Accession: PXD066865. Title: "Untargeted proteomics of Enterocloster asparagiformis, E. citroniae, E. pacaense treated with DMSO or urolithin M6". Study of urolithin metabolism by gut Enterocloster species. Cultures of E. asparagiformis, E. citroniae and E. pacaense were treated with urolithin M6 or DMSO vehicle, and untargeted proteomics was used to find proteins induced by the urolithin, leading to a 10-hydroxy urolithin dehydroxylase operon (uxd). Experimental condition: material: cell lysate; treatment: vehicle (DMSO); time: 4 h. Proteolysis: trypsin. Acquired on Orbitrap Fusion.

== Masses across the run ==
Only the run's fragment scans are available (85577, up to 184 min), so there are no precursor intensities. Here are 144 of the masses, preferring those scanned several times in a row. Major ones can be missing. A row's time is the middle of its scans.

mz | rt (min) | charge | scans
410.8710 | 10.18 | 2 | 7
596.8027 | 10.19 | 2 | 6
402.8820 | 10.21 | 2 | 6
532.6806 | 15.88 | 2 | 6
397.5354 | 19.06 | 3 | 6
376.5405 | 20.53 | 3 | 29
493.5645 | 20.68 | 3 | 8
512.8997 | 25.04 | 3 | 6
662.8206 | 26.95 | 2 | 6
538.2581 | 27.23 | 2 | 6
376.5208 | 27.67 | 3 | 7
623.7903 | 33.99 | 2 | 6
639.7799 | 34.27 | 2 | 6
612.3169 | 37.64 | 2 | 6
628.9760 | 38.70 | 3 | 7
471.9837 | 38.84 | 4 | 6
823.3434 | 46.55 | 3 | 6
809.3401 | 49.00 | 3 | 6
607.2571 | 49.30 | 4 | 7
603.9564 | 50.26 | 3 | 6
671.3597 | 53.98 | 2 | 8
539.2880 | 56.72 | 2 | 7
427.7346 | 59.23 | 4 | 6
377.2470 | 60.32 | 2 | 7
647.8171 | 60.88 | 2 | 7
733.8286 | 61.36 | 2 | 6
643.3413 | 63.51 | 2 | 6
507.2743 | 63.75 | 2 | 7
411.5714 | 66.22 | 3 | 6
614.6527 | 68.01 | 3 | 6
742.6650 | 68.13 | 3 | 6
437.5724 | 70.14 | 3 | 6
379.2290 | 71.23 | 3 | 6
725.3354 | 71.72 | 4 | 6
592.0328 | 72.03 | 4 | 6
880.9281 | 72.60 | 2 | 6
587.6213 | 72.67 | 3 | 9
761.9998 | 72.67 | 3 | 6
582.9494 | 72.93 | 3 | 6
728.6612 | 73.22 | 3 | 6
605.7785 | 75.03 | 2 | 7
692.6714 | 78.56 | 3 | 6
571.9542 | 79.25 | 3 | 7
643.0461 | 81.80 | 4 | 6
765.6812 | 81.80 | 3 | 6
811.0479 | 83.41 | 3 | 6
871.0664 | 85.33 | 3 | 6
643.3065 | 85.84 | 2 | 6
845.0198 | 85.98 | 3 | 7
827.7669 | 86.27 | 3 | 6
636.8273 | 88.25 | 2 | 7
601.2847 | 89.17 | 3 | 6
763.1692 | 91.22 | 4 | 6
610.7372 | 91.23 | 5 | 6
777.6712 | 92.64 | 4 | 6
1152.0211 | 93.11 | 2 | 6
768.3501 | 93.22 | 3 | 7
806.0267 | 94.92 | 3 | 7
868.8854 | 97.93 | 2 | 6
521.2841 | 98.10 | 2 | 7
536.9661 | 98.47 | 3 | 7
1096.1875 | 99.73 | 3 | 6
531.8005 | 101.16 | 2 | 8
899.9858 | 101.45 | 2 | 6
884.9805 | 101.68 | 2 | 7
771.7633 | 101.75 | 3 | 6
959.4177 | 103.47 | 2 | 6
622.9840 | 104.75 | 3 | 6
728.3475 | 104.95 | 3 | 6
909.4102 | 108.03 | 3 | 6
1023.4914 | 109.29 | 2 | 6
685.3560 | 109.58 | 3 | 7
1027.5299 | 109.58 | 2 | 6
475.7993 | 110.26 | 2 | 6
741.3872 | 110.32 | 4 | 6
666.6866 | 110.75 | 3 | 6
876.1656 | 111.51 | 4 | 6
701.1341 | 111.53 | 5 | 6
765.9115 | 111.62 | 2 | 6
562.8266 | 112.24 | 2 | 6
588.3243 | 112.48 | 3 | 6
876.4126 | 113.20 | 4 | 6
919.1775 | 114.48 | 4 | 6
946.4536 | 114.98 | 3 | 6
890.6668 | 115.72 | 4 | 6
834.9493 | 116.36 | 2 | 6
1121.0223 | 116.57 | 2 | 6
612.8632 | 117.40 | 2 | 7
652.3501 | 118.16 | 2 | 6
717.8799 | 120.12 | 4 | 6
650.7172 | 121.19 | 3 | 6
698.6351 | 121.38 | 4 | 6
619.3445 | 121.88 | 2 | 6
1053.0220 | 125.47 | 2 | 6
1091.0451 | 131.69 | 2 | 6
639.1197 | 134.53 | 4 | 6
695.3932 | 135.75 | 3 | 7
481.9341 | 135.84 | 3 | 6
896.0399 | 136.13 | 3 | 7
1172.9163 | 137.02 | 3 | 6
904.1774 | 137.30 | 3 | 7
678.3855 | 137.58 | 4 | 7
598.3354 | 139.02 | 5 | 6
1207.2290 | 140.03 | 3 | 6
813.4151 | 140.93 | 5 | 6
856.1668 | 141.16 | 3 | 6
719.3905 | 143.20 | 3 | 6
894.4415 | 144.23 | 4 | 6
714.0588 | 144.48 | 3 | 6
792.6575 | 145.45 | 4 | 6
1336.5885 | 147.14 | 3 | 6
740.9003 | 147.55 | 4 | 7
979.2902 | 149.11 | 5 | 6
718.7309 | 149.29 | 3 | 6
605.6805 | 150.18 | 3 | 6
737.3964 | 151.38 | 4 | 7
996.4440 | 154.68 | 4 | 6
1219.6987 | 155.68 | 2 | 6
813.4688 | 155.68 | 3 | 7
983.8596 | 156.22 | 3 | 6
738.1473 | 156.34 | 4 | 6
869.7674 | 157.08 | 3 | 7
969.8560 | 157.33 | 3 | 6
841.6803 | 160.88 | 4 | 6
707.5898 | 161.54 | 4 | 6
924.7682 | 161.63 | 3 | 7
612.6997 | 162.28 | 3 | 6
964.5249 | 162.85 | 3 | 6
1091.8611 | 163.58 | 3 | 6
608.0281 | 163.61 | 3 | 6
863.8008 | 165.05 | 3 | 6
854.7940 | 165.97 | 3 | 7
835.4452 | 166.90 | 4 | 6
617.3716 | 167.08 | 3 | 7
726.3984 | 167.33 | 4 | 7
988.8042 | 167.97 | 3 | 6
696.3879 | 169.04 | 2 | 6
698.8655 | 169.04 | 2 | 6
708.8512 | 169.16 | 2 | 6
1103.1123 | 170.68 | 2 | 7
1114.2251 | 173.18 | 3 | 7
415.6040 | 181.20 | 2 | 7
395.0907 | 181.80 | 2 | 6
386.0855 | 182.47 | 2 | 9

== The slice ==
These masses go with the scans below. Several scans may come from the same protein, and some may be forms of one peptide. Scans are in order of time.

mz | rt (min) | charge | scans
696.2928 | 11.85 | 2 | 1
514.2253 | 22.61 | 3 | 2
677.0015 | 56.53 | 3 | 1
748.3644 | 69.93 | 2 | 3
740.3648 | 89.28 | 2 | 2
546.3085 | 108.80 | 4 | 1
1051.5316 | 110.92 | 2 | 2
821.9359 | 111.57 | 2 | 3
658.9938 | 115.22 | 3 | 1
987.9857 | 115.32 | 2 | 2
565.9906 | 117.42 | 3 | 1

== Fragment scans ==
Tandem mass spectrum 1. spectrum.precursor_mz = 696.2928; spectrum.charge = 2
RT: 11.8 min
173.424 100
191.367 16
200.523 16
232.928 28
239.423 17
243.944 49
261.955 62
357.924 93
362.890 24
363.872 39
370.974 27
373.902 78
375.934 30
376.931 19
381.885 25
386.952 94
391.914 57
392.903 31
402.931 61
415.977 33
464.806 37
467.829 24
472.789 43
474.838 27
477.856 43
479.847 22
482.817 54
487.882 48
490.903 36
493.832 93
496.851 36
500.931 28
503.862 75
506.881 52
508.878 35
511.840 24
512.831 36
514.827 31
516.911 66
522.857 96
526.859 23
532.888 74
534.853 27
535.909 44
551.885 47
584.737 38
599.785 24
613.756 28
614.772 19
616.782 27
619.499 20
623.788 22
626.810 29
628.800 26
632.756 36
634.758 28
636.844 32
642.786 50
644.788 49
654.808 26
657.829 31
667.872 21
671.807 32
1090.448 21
Putative peptide: unidentified

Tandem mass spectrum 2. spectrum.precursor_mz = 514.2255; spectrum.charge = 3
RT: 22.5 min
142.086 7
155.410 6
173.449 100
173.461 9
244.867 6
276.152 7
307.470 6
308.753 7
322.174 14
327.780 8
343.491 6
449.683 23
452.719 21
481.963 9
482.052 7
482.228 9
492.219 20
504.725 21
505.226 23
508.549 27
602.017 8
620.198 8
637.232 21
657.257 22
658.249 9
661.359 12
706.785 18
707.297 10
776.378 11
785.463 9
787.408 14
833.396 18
Putative peptide: unknown

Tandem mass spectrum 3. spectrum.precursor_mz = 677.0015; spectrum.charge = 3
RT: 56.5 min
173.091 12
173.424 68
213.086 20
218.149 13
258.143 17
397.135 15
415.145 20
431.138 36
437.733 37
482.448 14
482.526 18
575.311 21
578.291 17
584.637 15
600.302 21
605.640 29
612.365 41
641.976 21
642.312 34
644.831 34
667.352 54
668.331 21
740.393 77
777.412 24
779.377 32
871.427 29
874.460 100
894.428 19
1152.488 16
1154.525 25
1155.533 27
Putative peptide: KPAVGSEAPDSDPTTSEIAR at M+1 (prob. 0.60) / something unlisted (prob. 0.40)
Protein: UvrABC system protein C (uvrC, C0D2U0, [Clostridium] asparagiforme), if the peptide is right
Assignments: [(874.460, "y8"), (740.393, "b8"), (437.733, "y8^2"), (1155.533, "b12+i"), (1154.525, "b12"), (777.412, "y7"), (575.311, "y5"), (415.145, "internal PDSD")]

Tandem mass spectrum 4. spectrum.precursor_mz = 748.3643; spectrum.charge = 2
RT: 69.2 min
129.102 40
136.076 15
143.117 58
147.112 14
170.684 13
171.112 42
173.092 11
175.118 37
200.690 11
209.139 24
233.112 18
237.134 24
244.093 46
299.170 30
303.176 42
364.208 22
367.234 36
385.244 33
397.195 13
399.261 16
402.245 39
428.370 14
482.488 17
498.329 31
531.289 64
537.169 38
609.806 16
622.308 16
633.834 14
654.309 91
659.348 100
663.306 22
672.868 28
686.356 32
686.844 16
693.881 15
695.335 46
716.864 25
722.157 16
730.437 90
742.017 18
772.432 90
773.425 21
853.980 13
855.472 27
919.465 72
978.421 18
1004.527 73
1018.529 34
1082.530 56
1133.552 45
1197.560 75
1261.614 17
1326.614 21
Putative peptide: AVQDYM[Oxidation]LQEVQR (prob. 0.50) / AVQDYM[Oxidation]IQEVQR (prob. 0.50)
These differ only by I and L, which have the same mass.
Protein: DNA-directed RNA polymerase subunit beta' (rpoC, A0AA41K4W1, Enterocloster citroniae)
Assignments under the best match: [(659.348, "y5"), (654.309, "y10-H2O^2"), (772.432, "y6"), (1197.560, "y9"), (919.465, "y7"), (531.289, "y4"), (143.117, "a2"), (1082.530, "y8"), (244.093, "internal QD"), (1133.552, "y9-CH4SO"), (303.176, "y2"), (171.112, "b2"), (402.245, "y3"), (175.118, "y1"), (1018.529, "y8-CH4SO"), (299.170, "b3"), (855.472, "y7-CH4SO"), (663.306, "y10^2"), (1261.614, "y10-CH4SO"), (136.076, "imm(Y)")]

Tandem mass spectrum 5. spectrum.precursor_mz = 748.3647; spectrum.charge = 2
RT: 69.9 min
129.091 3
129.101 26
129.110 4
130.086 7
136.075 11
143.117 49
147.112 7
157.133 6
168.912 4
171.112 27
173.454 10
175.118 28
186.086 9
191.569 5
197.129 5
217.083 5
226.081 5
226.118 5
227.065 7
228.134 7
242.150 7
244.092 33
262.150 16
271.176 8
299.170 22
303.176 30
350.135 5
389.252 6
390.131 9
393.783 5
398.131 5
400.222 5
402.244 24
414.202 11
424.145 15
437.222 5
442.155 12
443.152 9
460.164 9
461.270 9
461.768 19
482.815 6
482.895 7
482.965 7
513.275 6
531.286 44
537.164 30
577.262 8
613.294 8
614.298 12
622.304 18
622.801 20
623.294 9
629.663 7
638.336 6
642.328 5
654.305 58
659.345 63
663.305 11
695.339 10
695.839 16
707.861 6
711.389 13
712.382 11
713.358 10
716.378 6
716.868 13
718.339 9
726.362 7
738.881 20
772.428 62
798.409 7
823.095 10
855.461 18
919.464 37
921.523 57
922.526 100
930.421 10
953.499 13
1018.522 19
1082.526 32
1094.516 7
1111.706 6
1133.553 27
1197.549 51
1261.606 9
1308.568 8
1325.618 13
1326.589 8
Putative peptide: AVQDYM[Oxidation]LQEVQR (prob. 0.50) / AVQDYM[Oxidation]IQEVQR (prob. 0.50)
These differ only by I and L, which have the same mass.
Protein: DNA-directed RNA polymerase subunit beta' (rpoC, A0AA41K4W1, Enterocloster citroniae)
Assignments under the best match: [(659.345, "y5"), (772.428, "y6"), (654.305, "y10-H2O^2"), (1197.549, "y9"), (143.117, "a2"), (531.286, "y4"), (919.464, "y7"), (244.092, "internal QD"), (1082.526, "y8"), (303.176, "y2"), (175.118, "y1"), (171.112, "b2"), (1133.553, "y9-CH4SO"), (402.244, "y3"), (299.170, "b3"), (1018.522, "y8-CH4SO"), (855.461, "y7-CH4SO"), (1325.618, "y10"), (663.305, "y10^2"), (414.202, "b4"), (136.075, "imm(Y)"), (1261.606, "y10-CH4SO"), (577.262, "b5"), (271.176, "a3"), (228.134, "internal VQ"), (242.150, "internal LQ"), (513.275, "y4-H2O")]

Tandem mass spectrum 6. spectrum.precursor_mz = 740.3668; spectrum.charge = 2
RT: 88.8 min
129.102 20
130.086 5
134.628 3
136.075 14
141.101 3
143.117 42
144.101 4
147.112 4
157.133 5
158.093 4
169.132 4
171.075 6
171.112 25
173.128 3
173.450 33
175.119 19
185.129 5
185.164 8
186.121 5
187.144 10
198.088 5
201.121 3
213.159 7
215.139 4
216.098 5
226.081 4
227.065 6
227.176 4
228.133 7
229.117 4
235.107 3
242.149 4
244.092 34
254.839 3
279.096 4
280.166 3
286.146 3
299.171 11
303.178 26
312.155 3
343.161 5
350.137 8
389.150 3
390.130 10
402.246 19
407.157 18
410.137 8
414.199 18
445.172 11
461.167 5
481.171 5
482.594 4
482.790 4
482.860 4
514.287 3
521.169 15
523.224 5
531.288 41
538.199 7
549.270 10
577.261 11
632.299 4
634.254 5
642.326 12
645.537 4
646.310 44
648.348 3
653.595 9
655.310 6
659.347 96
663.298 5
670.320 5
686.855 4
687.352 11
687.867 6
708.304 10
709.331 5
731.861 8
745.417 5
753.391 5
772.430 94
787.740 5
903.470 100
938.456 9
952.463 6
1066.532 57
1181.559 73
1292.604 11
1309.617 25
Putative peptide: AVQDYMLQEVQR (prob. 0.50) / AVQDYMIQEVQR (prob. 0.50)
These differ only by I and L, which have the same mass.
Protein: DNA-directed RNA polymerase subunit beta' (rpoC, A0AA41K4W1, Enterocloster citroniae)
Assignments under the best match: [(903.470, "y7"), (659.347, "y5"), (772.430, "y6"), (1181.559, "y9"), (1066.532, "y8"), (646.310, "y10-H2O^2"), (143.117, "a2"), (531.288, "y4"), (244.092, "internal QD"), (303.178, "y2"), (1309.617, "y10"), (171.112, "b2"), (175.119, "y1"), (402.246, "y3"), (414.199, "b4"), (407.157, "internal QDY"), (136.075, "imm(Y)"), (642.326, "y5-NH3"), (1292.604, "y10-NH3"), (299.171, "b3"), (577.261, "b5"), (708.304, "b6"), (549.270, "a5"), (410.137, "internal DYM"), (538.199, "internal QDYM"), (228.133, "internal VQ"), (655.310, "y10^2"), (523.224, "internal DYML"), (216.098, "internal QD-CO"), (343.161, "internal VQD"), (279.096, "internal DY"), (242.149, "internal LQ"), (229.117, "internal EV"), (158.093, "y1-NH3"), (201.121, "internal EV-CO")]

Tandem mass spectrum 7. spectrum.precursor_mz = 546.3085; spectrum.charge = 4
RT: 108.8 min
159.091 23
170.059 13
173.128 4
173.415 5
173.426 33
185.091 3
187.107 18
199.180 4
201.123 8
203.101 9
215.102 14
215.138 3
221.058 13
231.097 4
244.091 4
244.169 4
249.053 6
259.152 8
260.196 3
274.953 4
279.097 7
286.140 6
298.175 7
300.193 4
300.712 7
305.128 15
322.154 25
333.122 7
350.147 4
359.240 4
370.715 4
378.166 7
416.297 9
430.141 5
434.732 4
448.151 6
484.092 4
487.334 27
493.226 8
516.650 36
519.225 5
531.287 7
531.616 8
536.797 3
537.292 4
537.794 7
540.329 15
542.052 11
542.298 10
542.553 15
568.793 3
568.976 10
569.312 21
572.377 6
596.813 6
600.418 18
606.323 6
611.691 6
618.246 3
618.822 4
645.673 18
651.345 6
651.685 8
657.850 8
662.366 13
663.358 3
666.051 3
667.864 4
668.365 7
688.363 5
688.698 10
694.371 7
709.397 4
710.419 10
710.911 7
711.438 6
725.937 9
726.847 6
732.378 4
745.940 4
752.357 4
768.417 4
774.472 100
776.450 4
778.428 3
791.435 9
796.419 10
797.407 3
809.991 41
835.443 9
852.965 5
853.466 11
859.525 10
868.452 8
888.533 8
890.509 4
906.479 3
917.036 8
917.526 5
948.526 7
Putative peptide: WYDVAPNLRPEAGLLAIRK (prob. 0.99)
Protein: 3-isopropylmalate dehydrogenase (leuB, A0A3E2VK75, Enterocloster citroniae)
Assignments: [(774.472, "y14^2"), (809.991, "y15^2"), (516.650, "y14^3"), (487.334, "y4"), (322.154, "a2"), (159.091, "imm(W)"), (600.418, "y5"), (542.553, "parent-NH3^4+2i"), (540.329, "y15^3"), (542.052, "parent-NH3^4"), (542.298, "parent-NH3^4+i"), (859.525, "y16^2"), (725.937, "y13^2"), (416.297, "y3"), (917.036, "y17^2"), (378.166, "internal YDV"), (300.712, "y5^2"), (726.847, "b13-NH3^2"), (286.140, "internal DVA"), (611.691, "y17^3"), (244.169, "y4^2"), (350.147, "b2"), (666.051, "y18^3")]

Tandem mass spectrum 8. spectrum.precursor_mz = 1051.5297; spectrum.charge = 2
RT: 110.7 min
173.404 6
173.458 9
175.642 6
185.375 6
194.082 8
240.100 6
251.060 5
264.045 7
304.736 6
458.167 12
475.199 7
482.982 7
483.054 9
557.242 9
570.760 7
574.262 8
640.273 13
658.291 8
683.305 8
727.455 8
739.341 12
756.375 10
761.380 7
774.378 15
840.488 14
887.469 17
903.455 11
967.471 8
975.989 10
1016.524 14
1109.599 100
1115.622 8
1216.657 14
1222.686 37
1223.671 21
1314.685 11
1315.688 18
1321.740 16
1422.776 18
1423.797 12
Putative peptide: [Acetyl]-M[Oxidation]NYNVTVIPGDGIGPEIVR (prob. 0.65) / something unlisted (prob. 0.35)
Protein: 3-isopropylmalate dehydrogenase (leuB, A0A3E2VK75, Enterocloster citroniae), if the peptide is right
Assignments: [(1109.599, "y11"), (1222.686, "y12"), (1422.776, "y14"), (1321.740, "y13"), (840.488, "y8")]

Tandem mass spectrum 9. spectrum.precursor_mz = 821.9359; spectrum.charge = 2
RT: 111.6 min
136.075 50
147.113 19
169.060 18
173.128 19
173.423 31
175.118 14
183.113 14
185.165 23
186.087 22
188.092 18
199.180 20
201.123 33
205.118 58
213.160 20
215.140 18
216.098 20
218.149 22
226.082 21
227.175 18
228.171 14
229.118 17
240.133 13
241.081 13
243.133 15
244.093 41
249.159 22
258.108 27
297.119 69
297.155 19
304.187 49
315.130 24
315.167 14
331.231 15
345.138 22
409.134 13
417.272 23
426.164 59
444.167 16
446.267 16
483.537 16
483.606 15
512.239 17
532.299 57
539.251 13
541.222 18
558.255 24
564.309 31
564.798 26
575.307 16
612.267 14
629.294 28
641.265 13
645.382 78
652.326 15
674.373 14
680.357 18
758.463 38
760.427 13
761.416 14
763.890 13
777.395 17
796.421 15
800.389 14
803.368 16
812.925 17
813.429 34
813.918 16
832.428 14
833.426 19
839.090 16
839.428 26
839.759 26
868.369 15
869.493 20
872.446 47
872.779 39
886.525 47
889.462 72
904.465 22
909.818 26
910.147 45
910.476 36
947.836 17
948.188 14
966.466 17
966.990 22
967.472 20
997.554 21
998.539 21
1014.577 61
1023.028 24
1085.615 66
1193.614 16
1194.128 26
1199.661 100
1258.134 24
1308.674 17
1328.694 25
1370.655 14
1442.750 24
Putative peptide: DIEAIRAAEVEDLAK (prob. 0.55) / something unlisted (prob. 0.45)
Protein: UvrABC system protein C (uvrC, C0D2U0, [Clostridium] asparagiforme), if the peptide is right
Assignments: [(813.429, "parent-NH3^2"), (201.123, "a2"), (218.149, "y2"), (147.113, "y1"), (812.925, "parent-H2O^2"), (229.118, "b2"), (446.267, "y4"), (575.307, "y5"), (331.231, "y3"), (674.373, "y6")]

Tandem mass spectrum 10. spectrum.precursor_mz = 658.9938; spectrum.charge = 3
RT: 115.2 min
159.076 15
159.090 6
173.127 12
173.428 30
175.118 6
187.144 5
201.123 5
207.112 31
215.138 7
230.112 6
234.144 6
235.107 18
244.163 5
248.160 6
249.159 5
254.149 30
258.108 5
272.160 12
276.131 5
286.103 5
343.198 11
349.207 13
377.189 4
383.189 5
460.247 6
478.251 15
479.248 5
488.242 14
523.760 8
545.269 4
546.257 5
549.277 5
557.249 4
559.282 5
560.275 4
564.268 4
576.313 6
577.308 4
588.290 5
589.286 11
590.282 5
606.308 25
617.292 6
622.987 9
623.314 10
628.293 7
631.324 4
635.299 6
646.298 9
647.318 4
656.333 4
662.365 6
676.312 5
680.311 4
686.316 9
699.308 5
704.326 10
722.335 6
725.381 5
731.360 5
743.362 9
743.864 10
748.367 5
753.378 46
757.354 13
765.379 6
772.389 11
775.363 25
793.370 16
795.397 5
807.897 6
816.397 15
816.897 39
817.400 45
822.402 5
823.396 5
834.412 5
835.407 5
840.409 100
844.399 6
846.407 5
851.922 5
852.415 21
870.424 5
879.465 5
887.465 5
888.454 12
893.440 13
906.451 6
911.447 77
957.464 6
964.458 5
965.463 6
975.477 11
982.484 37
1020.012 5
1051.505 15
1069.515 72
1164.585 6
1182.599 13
Putative peptide: ASLATDSFLSAASFQETTK (prob. 0.99)
Protein: DNA-directed RNA polymerase subunit beta' (rpoC, A0AA41K4W1, Enterocloster citroniae)
Assignments: [(840.409, "y7"), (911.447, "y8"), (1069.515, "y10"), (753.378, "y6"), (817.400, "y15^2+i"), (816.897, "y15^2"), (982.484, "y9"), (207.112, "internal SF-CO"), (254.149, "b3-H2O"), (775.363, "b8-H2O"), (606.308, "y5"), (852.415, "y16^2"), (235.107, "internal SF"), (793.370, "b8"), (159.076, "b2"), (478.251, "y4"), (1051.505, "y10-H2O"), (1182.599, "y11"), (757.354, "y14-H2O^2"), (893.440, "y8-H2O"), (349.207, "y3"), (272.160, "b3"), (173.127, "internal SL-CO"), (888.454, "b9-H2O"), (589.286, "y5-NH3"), (975.477, "b10-H2O"), (343.198, "b4"), (646.298, "b7"), (628.293, "b7-H2O"), (248.160, "y2"), (1164.585, "y11-H2O"), (906.451, "b9"), (965.463, "y9-NH3"), (765.379, "a8"), (230.112, "internal SAA"), (588.290, "y5-H2O"), (276.131, "internal FQ"), (258.108, "internal QE"), (201.123, "internal SL"), (244.163, "a3"), (822.402, "y7-H2O"), (656.333, "y12-H2O^2"), (377.189, "y6^2")]

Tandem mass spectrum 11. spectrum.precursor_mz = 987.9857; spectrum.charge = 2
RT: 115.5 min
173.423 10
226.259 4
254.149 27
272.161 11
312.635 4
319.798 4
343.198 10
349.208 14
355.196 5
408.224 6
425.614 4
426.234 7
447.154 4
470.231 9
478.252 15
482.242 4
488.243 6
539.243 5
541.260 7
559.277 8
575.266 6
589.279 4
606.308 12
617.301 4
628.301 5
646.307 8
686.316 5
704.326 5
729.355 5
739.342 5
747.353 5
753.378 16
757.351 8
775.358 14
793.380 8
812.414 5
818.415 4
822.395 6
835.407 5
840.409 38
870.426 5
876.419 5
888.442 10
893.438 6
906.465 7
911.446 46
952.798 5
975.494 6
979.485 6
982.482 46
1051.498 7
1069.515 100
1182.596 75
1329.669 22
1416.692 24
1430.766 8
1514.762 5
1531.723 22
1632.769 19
Same neutral mass as scan 10, at another charge and at about the same time. The peaks in common include that scan's y4, y5, y6, y7, y8, y9, y10 and y11.
Putative peptide: ASLATDSFLSAASFQETTK (prob. 0.99)
Protein: DNA-directed RNA polymerase subunit beta' (rpoC, A0AA41K4W1, Enterocloster citroniae)
Assignments: [(1069.515, "y10"), (1182.596, "y11"), (911.446, "y8"), (982.482, "y9"), (840.409, "y7"), (254.149, "b3-H2O"), (1416.692, "y13"), (1329.669, "y12"), (1531.723, "y14"), (1632.769, "y15"), (753.378, "y6"), (478.252, "y4"), (349.208, "y3"), (775.358, "b8-H2O"), (606.308, "y5"), (272.161, "b3"), (343.198, "b4"), (888.442, "b9-H2O"), (559.277, "b6"), (793.380, "b8"), (646.307, "b7"), (757.351, "y14-H2O^2"), (426.234, "b5-H2O"), (1051.498, "y10-H2O"), (906.465, "b9"), (541.260, "b6-H2O"), (893.438, "y8-H2O"), (979.485, "parent-NH3^2"), (822.395, "y7-H2O"), (628.301, "b7-H2O"), (589.279, "y5-NH3")]

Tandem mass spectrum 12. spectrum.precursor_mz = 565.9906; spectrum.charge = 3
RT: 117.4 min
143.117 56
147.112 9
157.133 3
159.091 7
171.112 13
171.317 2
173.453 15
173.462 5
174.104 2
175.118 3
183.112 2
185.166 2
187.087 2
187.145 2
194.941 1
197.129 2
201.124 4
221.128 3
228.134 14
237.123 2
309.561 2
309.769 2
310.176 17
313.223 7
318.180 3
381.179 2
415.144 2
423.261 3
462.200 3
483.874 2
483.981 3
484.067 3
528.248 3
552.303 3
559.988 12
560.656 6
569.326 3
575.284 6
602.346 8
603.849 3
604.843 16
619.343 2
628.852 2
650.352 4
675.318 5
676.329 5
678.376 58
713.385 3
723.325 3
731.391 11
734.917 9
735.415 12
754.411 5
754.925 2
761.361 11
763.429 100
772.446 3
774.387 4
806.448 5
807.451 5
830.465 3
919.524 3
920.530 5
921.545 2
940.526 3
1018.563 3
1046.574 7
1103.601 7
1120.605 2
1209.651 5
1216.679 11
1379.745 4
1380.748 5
Putative peptide: GLGLFANIRPAYLYK (prob. 0.99)
Protein: 3-isopropylmalate dehydrogenase (leuB, A0A3E2VK75, Enterocloster citroniae)
Assignments: [(763.429, "y13^2"), (678.376, "y11^2"), (143.117, "a2"), (310.176, "y2"), (604.843, "y10^2"), (228.134, "b3"), (171.112, "b2"), (559.988, "parent-H2O^3"), (735.415, "y12^2+i"), (734.917, "y12^2"), (147.112, "y1"), (754.411, "y6"), (569.326, "y9^2"), (423.261, "y3"), (318.180, "internal GLF"), (1120.605, "y9-NH3")]

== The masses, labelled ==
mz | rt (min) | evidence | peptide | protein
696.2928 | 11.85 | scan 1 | unassigned | -
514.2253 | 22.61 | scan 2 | unassigned | -
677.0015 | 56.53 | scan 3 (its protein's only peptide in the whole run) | KPAVGSEAPDSDPTTSEIAR at M+1 (uncertain) | uvrC, if the peptide is right (rests on one peptide)
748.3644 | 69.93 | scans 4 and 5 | AVQDYM[Oxidation]LQEVQR (I or L uncertain) | rpoC
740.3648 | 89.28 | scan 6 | AVQDYMLQEVQR (I or L uncertain) | rpoC
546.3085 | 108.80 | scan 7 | WYDVAPNLRPEAGLLAIRK | leuB
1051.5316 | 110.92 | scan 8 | [Acetyl]-M[Oxidation]NYNVTVIPGDGIGPEIVR (uncertain) | leuB, if the peptide is right
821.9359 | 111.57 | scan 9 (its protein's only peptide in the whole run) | DIEAIRAAEVEDLAK (uncertain) | uvrC, if the peptide is right (rests on one peptide)
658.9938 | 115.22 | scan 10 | ASLATDSFLSAASFQETTK | rpoC
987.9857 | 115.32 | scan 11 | ASLATDSFLSAASFQETTK | rpoC
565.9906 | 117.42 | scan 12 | GLGLFANIRPAYLYK | leuB

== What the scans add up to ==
- Scans 4, 5, 6, 10 and 11: 2 peptides of DNA-directed RNA polymerase subunit beta' (rpoC, A0AA41K4W1, Enterocloster citroniae). These scans cover residues 1034-1045 and 1118-1136 of its 1231 residues.
- Scans 7 and 12: 2 peptides of 3-isopropylmalate dehydrogenase (leuB, A0A3E2VK75, Enterocloster citroniae). These scans cover residues 83-116 of its 361 residues. Scan 8 may belong here too.